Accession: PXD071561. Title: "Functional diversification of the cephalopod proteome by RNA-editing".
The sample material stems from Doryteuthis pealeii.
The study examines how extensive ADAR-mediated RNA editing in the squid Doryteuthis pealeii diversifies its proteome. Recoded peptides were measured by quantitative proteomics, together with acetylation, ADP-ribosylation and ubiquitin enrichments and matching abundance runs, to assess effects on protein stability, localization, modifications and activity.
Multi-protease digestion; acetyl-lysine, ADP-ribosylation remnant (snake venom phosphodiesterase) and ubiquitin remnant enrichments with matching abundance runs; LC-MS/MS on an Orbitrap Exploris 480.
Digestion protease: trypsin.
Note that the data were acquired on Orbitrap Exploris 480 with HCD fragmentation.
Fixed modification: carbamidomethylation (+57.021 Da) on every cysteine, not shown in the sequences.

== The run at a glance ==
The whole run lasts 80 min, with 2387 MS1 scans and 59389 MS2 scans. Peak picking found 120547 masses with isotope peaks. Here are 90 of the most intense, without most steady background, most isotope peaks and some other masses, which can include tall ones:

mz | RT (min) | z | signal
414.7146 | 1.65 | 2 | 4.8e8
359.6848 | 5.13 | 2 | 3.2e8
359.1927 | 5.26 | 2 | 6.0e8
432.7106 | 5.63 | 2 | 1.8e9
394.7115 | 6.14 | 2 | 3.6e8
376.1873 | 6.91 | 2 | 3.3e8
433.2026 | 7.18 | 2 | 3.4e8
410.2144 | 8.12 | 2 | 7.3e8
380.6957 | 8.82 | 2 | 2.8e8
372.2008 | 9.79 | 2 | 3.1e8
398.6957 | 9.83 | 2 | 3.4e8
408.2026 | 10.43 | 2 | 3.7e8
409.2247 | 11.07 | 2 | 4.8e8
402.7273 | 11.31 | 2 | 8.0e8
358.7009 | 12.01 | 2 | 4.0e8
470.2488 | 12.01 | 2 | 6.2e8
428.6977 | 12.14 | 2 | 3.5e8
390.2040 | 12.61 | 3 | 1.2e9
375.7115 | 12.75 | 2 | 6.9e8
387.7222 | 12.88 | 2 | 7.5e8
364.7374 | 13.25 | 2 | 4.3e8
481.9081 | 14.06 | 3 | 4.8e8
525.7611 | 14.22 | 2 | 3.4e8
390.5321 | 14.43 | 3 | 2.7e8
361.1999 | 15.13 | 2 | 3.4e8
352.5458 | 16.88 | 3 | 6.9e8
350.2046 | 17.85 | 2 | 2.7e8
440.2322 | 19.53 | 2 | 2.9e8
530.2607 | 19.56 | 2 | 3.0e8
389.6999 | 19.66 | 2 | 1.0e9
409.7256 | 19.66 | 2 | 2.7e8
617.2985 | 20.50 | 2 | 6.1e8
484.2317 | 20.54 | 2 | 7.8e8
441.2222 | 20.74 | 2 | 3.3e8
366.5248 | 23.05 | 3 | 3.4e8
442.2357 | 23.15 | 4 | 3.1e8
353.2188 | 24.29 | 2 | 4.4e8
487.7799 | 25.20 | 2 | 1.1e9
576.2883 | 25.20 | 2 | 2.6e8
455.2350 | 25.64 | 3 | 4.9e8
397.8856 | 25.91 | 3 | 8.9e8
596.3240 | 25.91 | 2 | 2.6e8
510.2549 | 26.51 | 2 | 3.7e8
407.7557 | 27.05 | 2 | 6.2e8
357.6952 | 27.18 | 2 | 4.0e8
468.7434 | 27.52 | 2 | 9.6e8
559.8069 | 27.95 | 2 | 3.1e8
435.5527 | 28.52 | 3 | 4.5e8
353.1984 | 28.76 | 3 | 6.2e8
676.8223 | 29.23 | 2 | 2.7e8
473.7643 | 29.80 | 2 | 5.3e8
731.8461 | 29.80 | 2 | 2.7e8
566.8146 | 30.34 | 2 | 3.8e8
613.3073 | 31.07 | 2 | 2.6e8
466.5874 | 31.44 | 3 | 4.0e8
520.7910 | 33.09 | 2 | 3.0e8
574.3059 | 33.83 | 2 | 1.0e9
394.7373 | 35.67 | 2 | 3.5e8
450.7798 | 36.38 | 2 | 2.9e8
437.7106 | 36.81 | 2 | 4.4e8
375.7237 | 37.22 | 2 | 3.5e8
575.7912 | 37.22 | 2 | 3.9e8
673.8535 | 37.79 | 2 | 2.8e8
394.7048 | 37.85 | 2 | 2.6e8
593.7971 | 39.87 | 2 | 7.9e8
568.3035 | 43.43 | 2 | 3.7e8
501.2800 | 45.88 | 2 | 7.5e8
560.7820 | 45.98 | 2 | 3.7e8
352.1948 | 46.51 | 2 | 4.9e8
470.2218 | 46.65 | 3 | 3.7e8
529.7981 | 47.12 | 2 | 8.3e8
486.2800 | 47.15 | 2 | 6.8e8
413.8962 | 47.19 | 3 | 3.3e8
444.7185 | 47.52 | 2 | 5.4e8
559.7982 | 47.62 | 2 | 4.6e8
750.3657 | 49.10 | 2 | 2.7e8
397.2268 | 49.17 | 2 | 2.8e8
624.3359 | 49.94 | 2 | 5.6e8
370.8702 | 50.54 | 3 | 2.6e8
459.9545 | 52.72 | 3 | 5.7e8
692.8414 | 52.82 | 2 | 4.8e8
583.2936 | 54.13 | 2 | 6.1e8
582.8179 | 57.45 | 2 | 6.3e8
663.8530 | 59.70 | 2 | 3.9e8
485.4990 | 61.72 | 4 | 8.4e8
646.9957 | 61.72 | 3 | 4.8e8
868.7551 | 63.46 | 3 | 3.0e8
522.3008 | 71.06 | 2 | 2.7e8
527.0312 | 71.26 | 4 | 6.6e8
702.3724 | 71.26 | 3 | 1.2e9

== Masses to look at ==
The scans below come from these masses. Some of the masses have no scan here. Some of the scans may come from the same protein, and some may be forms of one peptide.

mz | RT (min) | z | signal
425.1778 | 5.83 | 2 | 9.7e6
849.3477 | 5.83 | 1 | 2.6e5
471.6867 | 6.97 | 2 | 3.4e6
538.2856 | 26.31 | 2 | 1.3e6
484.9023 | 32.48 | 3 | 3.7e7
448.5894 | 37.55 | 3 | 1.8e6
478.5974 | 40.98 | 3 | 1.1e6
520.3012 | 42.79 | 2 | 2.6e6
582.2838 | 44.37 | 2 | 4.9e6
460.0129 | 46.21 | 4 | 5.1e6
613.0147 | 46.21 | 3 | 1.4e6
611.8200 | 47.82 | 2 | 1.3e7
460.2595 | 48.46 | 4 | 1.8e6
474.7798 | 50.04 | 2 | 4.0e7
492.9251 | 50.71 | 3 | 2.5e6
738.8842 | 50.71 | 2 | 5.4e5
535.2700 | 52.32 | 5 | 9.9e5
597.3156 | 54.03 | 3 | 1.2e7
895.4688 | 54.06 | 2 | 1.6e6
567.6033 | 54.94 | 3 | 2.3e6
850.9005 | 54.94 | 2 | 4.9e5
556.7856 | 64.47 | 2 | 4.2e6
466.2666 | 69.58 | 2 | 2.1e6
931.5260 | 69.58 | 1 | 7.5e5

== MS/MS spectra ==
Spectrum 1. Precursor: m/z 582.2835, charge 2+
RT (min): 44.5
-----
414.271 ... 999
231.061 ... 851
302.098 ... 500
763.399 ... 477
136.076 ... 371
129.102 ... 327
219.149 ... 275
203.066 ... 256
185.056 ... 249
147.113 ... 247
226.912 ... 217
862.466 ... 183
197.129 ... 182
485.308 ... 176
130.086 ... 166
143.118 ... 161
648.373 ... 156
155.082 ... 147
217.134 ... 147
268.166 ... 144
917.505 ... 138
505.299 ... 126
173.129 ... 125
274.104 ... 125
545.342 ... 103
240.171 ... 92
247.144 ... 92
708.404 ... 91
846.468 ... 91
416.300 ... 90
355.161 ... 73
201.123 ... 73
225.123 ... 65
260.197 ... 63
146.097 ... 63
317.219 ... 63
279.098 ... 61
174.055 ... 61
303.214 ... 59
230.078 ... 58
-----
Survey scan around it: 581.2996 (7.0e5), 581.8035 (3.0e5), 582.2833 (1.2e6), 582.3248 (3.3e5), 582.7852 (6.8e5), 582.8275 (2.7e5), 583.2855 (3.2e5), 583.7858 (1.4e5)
Interpreted peaks: 147.11 is y1, 260.20 is y2, 317.22 is y3, 414.27 is y4, 485.31 is y5, 648.37 is y6, 763.40 is y7, 862.47 is y8, 231.06 is b2, 302.10 is b3, 129.10 is y1-18, 130.09 is y1-17, 203.07 is a2, 274.10 is a3, 155.08 is internal PG, 268.17 is internal PGI, 279.10 is internal DY, 136.08 is imm(Y)
Interpretation: DDAVDYAPGIK (0.99)

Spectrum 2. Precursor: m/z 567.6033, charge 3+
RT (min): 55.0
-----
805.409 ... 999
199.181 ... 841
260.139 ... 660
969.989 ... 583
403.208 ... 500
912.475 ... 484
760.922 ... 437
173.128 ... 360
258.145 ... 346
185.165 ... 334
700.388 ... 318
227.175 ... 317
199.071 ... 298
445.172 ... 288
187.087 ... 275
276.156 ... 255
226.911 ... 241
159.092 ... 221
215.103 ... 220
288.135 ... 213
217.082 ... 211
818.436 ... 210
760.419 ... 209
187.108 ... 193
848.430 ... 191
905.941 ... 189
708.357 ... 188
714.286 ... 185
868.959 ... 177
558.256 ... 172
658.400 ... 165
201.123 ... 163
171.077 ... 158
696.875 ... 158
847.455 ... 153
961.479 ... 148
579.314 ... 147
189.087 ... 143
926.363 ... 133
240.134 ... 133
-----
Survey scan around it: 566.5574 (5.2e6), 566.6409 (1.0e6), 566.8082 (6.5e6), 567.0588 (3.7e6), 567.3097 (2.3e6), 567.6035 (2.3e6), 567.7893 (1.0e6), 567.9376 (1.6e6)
Interpreted peaks: 276.16 is y2, 700.39 is y6, 847.46 is y7, 288.14 is b2, 258.15 is y2-18, 260.14 is a2, 159.09 is imm(W)
Interpretation: TWEGQDHFPDIVEK (0.90)

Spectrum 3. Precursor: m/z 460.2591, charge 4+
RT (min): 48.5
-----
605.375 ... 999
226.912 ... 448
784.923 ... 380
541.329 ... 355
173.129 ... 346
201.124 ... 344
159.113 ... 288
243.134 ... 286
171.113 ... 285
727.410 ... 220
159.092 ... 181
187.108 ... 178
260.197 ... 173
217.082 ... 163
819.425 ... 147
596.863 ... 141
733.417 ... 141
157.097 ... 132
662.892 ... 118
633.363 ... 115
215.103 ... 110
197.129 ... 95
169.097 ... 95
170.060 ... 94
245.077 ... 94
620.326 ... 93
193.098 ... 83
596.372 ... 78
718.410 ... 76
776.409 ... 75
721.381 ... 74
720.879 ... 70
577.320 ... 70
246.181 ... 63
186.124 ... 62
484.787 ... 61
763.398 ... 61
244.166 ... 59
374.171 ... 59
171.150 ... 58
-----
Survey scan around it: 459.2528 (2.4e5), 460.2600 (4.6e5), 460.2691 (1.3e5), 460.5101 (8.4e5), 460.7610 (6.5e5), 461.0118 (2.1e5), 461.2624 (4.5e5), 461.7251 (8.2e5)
Interpreted peaks: 260.20 is y2, 605.38 is y10^2, 662.89 is y11^2, 727.41 is y12^2, 784.92 is y13^2, 171.11 is b2, 596.37 is y10-18^2, 596.86 is y10-17^2, 718.41 is y12-18^2, 776.41 is y13-17^2
Interpretation: AVVN(deam)EDPNARLIRELK (0.80)

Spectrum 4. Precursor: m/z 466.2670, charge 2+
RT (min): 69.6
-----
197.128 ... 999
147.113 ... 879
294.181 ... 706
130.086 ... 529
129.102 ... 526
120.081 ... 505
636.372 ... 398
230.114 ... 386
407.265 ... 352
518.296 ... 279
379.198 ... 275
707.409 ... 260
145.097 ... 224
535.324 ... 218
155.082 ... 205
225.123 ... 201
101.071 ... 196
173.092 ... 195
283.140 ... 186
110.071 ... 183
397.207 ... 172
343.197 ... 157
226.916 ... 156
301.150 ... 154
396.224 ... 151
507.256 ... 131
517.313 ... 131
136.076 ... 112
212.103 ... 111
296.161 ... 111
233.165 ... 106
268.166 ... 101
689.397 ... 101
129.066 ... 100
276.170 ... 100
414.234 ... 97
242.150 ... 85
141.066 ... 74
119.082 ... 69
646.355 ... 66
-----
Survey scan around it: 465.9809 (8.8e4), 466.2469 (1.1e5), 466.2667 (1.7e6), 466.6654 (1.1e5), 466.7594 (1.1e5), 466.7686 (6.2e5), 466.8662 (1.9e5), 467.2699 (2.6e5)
Interpreted peaks: 147.11 is y1, 294.18 is y2, 407.27 is y3, 535.32 is y4, 268.17 is y4^2, 636.37 is y5, 707.41 is y6, 225.12 is b2, 296.16 is b3, 397.21 is b4, 129.10 is y1-18, 130.09 is y1-17, 276.17 is y2-18, 517.31 is y4-18, 518.30 is y4-17, 689.40 is y6-18, 379.20 is b4-18, 507.26 is b5-18, 197.13 is a2, 145.10 is internal AT-28, 155.08 is internal AT-18, 173.09 is internal AT, 212.10 is internal TQ-18, 230.11 is internal TQ, 242.15 is internal QL, 283.14 is internal ATQ-18, 301.15 is internal ATQ, 343.20 is internal TQL, 414.23 is internal LATQ, 101.07 is imm(Q), 120.08 is imm(F)
Interpretation: (pyro)-QLATQLFK (0.99)

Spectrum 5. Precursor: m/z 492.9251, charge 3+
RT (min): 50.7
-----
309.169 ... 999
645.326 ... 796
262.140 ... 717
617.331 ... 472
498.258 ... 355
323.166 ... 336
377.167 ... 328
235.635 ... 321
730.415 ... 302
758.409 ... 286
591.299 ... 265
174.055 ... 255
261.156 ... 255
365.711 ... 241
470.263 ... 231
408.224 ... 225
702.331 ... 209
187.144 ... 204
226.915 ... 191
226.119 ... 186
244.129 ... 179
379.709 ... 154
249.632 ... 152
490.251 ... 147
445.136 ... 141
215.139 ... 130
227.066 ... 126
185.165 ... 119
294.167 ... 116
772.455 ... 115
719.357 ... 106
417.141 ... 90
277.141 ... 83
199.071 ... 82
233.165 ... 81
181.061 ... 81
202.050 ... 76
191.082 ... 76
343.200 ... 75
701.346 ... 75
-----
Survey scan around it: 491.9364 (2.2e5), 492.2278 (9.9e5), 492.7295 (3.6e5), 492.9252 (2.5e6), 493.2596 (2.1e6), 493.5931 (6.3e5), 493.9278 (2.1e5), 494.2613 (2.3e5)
Interpreted peaks: 262.14 is y2, 377.17 is y3, 490.25 is y4, 591.30 is y5, 719.36 is y6, 294.17 is b2, 498.26 is b4, 249.63 is b4^2, 645.33 is b5, 323.17 is b5^2, 758.41 is b6, 379.71 is b6^2, 244.13 is y2-18, 701.35 is y6-18, 702.33 is y6-17, 277.14 is b2-17, 470.26 is a4, 617.33 is a5, 730.42 is a6, 187.14 is internal TL-28, 215.14 is internal TL, 343.20 is internal LQT
Interpretation: HRGFFLQTLDDK (0.99)

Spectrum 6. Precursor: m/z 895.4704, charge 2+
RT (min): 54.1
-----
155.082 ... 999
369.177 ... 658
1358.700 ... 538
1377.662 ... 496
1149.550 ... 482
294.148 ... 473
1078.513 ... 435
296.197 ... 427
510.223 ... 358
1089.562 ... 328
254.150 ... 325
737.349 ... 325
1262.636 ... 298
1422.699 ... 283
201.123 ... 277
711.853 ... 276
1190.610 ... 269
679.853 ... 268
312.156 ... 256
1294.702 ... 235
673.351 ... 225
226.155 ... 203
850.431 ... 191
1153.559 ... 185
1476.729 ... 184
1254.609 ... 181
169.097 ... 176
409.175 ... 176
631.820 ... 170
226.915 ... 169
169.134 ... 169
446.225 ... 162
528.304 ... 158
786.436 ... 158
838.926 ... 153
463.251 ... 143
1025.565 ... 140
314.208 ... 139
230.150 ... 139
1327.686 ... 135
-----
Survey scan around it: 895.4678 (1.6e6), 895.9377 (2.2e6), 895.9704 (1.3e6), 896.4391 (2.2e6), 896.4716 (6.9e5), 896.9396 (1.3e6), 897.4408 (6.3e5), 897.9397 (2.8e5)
Interpreted peaks: 463.25 is y5, 1078.51 is y11, 1149.55 is y12, 1262.64 is y13, 631.82 is y13^2, 1377.66 is y14, 1476.73 is y15, 838.93 is y17^2, 201.12 is b2, 314.21 is b3, 528.30 is b5, 1327.69 is b13, 446.23 is y5-17, 296.20 is b3-18
Interpretation: ISLVDLAGSERADSTGAK (0.90)

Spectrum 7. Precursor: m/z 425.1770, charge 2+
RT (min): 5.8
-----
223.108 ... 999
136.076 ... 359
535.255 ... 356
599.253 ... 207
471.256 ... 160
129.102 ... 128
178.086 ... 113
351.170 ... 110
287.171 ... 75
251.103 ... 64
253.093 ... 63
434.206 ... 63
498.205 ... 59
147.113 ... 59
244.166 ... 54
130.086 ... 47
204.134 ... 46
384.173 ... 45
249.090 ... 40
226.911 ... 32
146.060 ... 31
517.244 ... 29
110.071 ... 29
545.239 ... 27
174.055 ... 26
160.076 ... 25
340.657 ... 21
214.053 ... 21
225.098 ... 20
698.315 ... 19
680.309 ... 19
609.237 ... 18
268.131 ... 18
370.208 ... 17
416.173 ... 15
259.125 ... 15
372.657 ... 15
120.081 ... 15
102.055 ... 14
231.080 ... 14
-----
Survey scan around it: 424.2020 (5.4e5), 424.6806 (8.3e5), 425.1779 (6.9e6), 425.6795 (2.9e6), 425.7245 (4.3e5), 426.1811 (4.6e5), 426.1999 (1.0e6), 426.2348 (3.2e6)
Interpreted peaks: 147.11 is y1, 204.13 is y2, 351.17 is y3, 498.21 is y4, 599.25 is y5, 251.10 is b2, 129.10 is y1-18, 130.09 is y1-17, 287.17 is y3-64, 434.21 is y4-64, 535.26 is y5-64, 698.32 is y6-64, 372.66 is y6-18^2, 223.11 is a2, 416.17 is precursor-18^2, 231.08 is internal TM(ox)-18, 249.09 is internal TM(ox), 136.08 is imm(Y)
Interpretation: SYTM(ox)M(ox)GK (0.99)

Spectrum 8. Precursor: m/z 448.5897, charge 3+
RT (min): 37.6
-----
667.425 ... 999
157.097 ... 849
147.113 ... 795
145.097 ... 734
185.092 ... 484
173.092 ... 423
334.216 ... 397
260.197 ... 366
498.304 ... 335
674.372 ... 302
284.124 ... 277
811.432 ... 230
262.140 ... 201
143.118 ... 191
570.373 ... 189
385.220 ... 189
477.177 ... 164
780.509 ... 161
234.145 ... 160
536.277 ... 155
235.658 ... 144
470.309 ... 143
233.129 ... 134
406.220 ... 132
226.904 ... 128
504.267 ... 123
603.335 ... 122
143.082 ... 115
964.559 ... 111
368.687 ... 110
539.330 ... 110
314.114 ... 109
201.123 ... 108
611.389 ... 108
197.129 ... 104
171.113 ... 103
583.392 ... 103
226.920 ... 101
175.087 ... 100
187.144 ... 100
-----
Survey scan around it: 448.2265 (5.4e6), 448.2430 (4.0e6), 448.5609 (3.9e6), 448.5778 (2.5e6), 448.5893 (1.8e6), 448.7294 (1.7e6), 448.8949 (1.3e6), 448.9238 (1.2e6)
Interpreted peaks: nothing assigned
Interpretation: not identified

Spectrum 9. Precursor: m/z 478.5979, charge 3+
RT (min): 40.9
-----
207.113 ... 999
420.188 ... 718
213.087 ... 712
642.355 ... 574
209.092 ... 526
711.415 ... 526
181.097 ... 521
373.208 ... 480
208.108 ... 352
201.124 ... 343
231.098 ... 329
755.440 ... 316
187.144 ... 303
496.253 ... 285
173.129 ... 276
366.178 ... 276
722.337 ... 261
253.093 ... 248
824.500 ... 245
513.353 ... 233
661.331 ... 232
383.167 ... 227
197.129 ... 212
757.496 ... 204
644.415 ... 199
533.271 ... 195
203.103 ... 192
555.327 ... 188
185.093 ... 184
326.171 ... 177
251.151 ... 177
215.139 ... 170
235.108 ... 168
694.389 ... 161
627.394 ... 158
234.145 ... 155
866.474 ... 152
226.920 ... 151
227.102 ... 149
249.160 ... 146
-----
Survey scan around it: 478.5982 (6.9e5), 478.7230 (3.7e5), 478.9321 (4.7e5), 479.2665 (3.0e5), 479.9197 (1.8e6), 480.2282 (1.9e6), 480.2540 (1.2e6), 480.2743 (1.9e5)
Interpreted peaks: 555.33 is y5, 642.36 is y6, 755.44 is y7, 866.47 is y8-17, 208.11 is b2-18, 209.09 is b2-17, 420.19 is b4-18, 533.27 is b5-18, 661.33 is b6-18, 326.17 is internal PDI, 383.17 is internal SGTH
Interpretation: QPPDIQLSGTHIK (0.90)

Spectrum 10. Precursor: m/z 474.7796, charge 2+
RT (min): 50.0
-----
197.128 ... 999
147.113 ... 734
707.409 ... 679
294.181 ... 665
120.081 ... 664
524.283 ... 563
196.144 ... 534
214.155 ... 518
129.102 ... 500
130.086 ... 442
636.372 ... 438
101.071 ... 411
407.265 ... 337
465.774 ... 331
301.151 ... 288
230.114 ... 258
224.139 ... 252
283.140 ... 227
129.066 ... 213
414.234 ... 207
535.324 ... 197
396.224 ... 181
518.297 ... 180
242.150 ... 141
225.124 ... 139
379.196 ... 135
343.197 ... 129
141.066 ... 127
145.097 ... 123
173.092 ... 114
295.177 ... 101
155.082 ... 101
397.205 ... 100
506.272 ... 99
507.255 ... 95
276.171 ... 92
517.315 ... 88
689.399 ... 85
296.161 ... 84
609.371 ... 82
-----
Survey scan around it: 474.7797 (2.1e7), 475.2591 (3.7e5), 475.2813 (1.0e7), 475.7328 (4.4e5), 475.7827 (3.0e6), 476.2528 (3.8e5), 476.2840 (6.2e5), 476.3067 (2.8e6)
Compared with scan 4, this peptide measures about 17.03 Da heavier. Shared peaks include scan 4's y1, y2, y3, y4, y5 and y6. Shifted by that mass: that scan's b2 to 242.15, b4 to 414.23.
Interpreted peaks: 147.11 is y1, 294.18 is y2, 407.27 is y3, 535.32 is y4, 636.37 is y5, 707.41 is y6, 242.15 is b2, 414.23 is b4, 129.10 is y1-18, 130.09 is y1-17, 276.17 is y2-18, 517.32 is y4-18, 518.30 is y4-17, 689.40 is y6-18, 224.14 is b2-18, 225.12 is b2-17, 295.18 is b3-18, 296.16 is b3-17, 396.22 is b4-18, 397.21 is b4-17, 524.28 is b5-18, 101.07 is a1, 214.16 is a2, 465.77 is precursor-18^2, 145.10 is internal AT-28, 155.08 is internal AT-18, 173.09 is internal AT, 230.11 is internal TQ, 283.14 is internal ATQ-18, 301.15 is internal ATQ, 343.20 is internal TQL, 120.08 is imm(F)
Interpretation: QLATQLFK (0.99)

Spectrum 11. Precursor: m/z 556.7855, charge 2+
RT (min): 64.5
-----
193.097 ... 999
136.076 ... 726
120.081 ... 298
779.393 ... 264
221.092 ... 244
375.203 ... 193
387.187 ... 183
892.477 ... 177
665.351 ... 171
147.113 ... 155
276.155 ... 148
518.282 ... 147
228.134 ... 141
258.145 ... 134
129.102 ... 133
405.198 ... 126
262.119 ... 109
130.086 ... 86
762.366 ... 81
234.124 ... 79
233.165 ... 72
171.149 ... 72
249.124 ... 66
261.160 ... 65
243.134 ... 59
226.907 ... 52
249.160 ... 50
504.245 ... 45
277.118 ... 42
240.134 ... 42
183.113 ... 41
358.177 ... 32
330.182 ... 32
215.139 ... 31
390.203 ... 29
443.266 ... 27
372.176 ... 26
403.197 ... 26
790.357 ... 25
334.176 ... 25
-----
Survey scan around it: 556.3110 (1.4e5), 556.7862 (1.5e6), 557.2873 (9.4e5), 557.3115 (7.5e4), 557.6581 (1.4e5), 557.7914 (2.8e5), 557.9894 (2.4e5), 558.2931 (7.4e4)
Interpreted peaks: 147.11 is y1, 276.16 is y2, 405.20 is y3, 518.28 is y4, 665.35 is y5, 779.39 is y6, 390.20 is y6^2, 892.48 is y7, 221.09 is b2, 334.18 is b3, 129.10 is y1-18, 130.09 is y1-17, 258.15 is y2-18, 387.19 is y3-18, 762.37 is y6-17, 193.10 is a2, 215.14 is internal LE-28, 228.13 is internal LN, 233.17 is internal FL-28, 234.12 is internal NF-28, 243.13 is internal LE, 261.16 is internal FL, 262.12 is internal NF, 372.18 is internal LEE, 375.20 is internal LNF, 504.25 is internal NFLE, 120.08 is imm(F), 136.08 is imm(Y)
Interpretation: GYLNFLEEK (0.99)

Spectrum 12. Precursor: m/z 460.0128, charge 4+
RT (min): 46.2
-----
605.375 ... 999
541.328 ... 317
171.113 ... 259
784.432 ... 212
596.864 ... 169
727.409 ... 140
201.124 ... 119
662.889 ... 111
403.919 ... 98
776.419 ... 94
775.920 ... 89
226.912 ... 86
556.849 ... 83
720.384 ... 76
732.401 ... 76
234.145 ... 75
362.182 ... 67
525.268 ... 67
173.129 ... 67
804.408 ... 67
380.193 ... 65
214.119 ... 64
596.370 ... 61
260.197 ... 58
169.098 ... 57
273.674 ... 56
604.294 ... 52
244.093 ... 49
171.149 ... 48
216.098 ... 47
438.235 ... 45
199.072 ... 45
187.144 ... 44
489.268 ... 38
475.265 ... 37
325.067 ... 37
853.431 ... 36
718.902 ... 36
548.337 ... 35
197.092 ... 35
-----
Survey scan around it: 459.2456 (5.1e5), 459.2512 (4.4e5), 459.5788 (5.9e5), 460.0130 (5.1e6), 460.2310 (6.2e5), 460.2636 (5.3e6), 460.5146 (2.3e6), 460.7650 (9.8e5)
Interpreted peaks: 260.20 is y2, 556.85 is y9^2, 605.38 is y10^2, 403.92 is y10^3, 662.89 is y11^2, 727.41 is y12^2, 784.43 is y13^2, 171.11 is b2, 548.34 is y9-17^2, 596.37 is y10-18^2, 596.86 is y10-17^2, 718.90 is y12-17^2, 775.92 is y13-17^2, 214.12 is internal VN, 216.10 is internal NE-28, 244.09 is internal NE, 776.42 is y13-17^2 iso1
Interpretation: AVVNEDPNARLIRELK (0.90)

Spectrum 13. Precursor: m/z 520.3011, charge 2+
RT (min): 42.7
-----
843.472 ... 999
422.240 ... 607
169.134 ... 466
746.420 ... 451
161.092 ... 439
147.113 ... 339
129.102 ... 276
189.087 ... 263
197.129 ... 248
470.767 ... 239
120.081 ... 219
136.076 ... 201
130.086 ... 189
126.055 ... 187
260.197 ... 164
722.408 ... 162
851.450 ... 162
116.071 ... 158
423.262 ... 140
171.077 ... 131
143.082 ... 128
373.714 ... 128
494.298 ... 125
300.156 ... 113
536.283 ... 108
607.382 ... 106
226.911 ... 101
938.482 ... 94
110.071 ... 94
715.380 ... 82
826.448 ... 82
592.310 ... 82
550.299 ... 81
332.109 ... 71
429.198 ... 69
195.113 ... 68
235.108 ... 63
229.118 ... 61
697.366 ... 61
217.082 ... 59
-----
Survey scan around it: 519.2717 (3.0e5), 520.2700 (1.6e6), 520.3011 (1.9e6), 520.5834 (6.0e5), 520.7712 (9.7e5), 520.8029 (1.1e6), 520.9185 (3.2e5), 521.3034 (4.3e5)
Interpreted peaks: 147.11 is y1, 422.24 is y3, 536.28 is y4, 373.71 is y6^2, 843.47 is y7, 470.77 is y8^2, 197.13 is b2, 746.42 is b7, 129.10 is y1-18, 130.09 is y1-17, 826.45 is y7-17, 169.13 is a2, 195.11 is internal PP, 550.30 is internal PPINQ, 697.37 is internal PPINQF, 120.08 is imm(F)
Interpretation: VPPPINQFK (0.99)

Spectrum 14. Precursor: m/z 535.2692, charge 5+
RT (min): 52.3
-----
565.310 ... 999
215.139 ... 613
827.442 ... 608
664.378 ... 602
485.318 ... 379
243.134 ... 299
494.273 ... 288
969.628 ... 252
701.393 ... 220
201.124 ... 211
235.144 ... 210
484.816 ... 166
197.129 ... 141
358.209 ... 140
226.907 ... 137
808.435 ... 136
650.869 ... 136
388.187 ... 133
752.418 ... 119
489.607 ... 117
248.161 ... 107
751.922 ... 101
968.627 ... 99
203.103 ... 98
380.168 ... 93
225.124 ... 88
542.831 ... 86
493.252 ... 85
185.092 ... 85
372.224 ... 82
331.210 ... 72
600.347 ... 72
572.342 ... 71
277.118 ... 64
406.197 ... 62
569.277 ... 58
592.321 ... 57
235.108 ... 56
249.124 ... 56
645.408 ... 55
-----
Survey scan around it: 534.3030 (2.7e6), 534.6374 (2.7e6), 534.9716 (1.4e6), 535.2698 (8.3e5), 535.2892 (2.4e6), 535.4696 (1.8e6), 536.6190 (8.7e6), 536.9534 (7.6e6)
Interpreted peaks: 808.44 is y7, 569.28 is y14^3, 380.17 is b3, 493.25 is b4, 592.32 is b5, 201.12 is y2-17
Interpretation: NQHLVFEVFGHYQQHPLHDQAK (0.60)

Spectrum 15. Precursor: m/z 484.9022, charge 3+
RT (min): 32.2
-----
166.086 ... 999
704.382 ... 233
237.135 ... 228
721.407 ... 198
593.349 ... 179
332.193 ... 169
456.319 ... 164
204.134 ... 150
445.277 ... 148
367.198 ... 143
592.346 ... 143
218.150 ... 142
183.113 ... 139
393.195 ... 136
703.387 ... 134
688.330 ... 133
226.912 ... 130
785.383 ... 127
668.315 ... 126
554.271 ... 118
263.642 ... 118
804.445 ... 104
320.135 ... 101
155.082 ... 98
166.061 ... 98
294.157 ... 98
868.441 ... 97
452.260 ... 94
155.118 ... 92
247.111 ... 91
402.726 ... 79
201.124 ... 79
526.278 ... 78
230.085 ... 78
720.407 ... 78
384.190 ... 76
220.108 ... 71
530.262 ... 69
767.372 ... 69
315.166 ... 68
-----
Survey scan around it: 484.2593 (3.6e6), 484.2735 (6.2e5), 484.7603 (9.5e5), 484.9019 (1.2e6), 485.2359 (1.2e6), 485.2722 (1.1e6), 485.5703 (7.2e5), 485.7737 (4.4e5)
Interpreted peaks: nothing assigned
Interpretation: unknown

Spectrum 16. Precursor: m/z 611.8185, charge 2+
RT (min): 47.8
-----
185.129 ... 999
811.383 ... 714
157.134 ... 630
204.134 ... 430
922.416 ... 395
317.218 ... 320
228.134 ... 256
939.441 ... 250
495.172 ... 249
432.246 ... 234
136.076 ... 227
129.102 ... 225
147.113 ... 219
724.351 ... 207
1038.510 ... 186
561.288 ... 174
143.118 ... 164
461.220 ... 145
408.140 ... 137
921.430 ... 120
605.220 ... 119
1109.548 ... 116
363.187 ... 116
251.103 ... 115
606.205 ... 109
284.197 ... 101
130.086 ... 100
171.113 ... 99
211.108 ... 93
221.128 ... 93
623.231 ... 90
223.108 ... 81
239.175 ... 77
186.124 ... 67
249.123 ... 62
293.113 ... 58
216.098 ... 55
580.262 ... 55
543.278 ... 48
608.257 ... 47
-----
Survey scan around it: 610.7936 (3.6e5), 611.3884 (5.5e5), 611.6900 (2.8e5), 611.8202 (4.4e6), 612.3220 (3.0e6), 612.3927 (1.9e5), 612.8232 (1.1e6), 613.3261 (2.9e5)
Interpreted peaks: 147.11 is y1, 204.13 is y2, 317.22 is y3, 432.25 is y4, 561.29 is y5, 724.35 is y6, 811.38 is y7, 939.44 is y8, 1038.51 is y9, 1109.55 is y10, 185.13 is b2, 284.20 is b3, 129.10 is y1-18, 130.09 is y1-17, 186.12 is y2-18, 543.28 is y5-18, 921.43 is y8-18, 922.42 is y8-17, 461.22 is y8-18^2, 157.13 is a2, 143.12 is internal AV-28, 171.11 is internal AV, 216.10 is internal QS, 223.11 is internal SY-28, 228.13 is internal VQ, 251.10 is internal SY, 293.11 is internal YE, 408.14 is internal YED, 495.17 is internal SYED, 136.08 is imm(Y)
Interpretation: LAVQSYEDIGK (0.99)

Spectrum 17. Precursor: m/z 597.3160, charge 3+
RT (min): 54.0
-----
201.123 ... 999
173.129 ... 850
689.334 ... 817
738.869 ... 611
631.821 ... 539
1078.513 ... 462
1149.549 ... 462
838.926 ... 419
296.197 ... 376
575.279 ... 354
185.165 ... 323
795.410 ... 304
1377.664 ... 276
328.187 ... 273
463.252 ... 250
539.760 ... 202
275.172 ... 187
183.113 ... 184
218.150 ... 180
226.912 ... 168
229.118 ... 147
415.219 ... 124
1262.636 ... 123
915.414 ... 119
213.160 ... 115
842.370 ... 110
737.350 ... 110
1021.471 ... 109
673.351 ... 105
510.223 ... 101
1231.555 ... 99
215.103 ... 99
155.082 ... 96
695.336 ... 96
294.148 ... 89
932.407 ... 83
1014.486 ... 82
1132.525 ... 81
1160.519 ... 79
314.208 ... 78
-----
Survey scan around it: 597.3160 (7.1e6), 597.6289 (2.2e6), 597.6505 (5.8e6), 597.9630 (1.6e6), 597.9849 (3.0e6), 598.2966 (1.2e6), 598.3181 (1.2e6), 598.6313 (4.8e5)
Same neutral mass as scan 6, at another charge and at about the same time. Shared peaks include that scan's b3, y5, y11, y12, y13, y13^2, y14 and y17^2.
Interpreted peaks: 218.15 is y2, 275.17 is y3, 463.25 is y5, 1078.51 is y11, 539.76 is y11^2, 1149.55 is y12, 575.28 is y12^2, 1262.64 is y13, 631.82 is y13^2, 1377.66 is y14, 689.33 is y14^2, 738.87 is y15^2, 795.41 is y16^2, 838.93 is y17^2, 201.12 is b2, 314.21 is b3, 1132.53 is y12-17, 183.11 is b2-18, 296.20 is b3-18, 173.13 is a2, 185.17 is internal LV-28, 213.16 is internal LV, 215.10 is internal VD, 229.12 is internal DL, 328.19 is internal LVD, 415.22 is internal SLVD
Interpretation: ISLVDLAGSERADSTGAK (0.99)

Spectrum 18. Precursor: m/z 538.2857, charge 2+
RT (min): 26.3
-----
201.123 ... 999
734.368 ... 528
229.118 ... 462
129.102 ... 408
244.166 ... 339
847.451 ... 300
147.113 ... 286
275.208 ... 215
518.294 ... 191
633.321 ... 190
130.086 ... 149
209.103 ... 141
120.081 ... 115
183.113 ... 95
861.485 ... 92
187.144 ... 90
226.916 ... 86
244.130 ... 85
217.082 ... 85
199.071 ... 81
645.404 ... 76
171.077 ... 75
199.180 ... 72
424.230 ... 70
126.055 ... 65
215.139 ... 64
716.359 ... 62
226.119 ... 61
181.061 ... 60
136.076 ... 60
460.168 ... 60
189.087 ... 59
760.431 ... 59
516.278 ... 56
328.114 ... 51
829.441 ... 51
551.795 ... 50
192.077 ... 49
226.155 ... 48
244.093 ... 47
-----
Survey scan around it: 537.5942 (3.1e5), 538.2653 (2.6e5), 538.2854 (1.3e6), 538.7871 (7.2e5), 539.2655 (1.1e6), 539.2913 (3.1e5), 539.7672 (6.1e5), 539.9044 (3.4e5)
Interpreted peaks: 147.11 is y1, 275.21 is y2, 518.29 is y5, 633.32 is y6, 734.37 is y7, 847.45 is y8, 424.23 is y8^2, 229.12 is b2, 129.10 is y1-18, 130.09 is y1-17, 716.36 is y7-18, 829.44 is y8-18, 201.12 is a2, 187.14 is internal LT-28, 189.09 is internal TD-28, 199.07 is internal TD-18, 215.14 is internal LT, 217.08 is internal TD, 244.09 is internal DGA, 244.13 is internal DK
Interpretation: DLLTDGADKK (0.98)

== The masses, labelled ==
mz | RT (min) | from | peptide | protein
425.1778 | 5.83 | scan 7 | SYTM(ox)M(ox)GK | Kinesin-like protein unc-104 (B6RJZ4)
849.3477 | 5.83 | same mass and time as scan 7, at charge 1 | SYTM(ox)M(ox)GK | Kinesin-like protein unc-104 (B6RJZ4)
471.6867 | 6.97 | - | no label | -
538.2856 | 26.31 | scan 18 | DLLTDGADKK | Kinesin-like protein unc-104 (B6RJZ4)
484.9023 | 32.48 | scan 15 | no label | -
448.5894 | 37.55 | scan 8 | no label | -
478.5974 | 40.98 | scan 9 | QPPDIQLSGTHIK | Kinesin-like protein unc-104 (B6RJZ4)
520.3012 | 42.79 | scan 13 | VPPPINQFK | 60S ribosomal protein L7a (Q66V63)
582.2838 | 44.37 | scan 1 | DDAVDYAPGIK | Kinesin-like protein unc-104 (B6RJZ4)
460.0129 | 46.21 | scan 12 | AVVNEDPNARLIRELK | Kinesin-like protein unc-104 (B6RJZ4)
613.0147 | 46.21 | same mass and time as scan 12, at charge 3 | AVVNEDPNARLIRELK | Kinesin-like protein unc-104 (B6RJZ4)
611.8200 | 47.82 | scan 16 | LAVQSYEDIGK | Kinesin-like protein unc-104 (B6RJZ4)
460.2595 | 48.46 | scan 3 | AVVN(deam)EDPNARLIRELK (uncertain) | Kinesin-like protein unc-104 (B6RJZ4), if the peptide is right
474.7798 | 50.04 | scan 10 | QLATQLFK | 60S ribosomal protein L7a (Q66V63)
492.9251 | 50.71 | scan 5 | HRGFFLQTLDDK | Kinesin-like protein unc-104 (B6RJZ4)
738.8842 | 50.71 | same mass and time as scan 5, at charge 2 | HRGFFLQTLDDK | Kinesin-like protein unc-104 (B6RJZ4)
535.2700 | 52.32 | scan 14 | NQHLVFEVFGHYQQHPLHDQAK (uncertain) | Kinesin-like protein unc-104 (B6RJZ4), if the peptide is right
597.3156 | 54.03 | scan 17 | ISLVDLAGSERADSTGAK | Kinesin-like protein unc-104 (B6RJZ4)
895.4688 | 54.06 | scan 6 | ISLVDLAGSERADSTGAK | Kinesin-like protein unc-104 (B6RJZ4)
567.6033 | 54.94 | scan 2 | TWEGQDHFPDIVEK | Kinesin-like protein unc-104 (B6RJZ4)
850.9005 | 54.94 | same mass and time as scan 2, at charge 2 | TWEGQDHFPDIVEK | Kinesin-like protein unc-104 (B6RJZ4)
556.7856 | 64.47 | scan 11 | GYLNFLEEK | Kinesin-like protein unc-104 (B6RJZ4)
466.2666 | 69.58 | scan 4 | (pyro)-QLATQLFK | 60S ribosomal protein L7a (Q66V63)
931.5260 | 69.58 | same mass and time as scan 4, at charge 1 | (pyro)-QLATQLFK | 60S ribosomal protein L7a (Q66V63)

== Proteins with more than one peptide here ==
- Scans 1, 2, 5, 6, 7, 9, 11, 12, 16, 17 and 18: 10 peptides of Kinesin-like protein unc-104 (B6RJZ4, Doryteuthis pealeii). These scans cover residues 104-110, 184-194, 244-261, 361-376, 512-524, 887-897, 965-978, 1454-1463, 1644-1652 and 1712-1723 of its 1753 residues. Scans 3 and 14 may belong here too.
- Scans 4, 10 and 13: 2 peptides of 60S ribosomal protein L7a (Q66V63, Doryteuthis pealeii). These scans cover residues 81-89 and 95-102 of its 271 residues.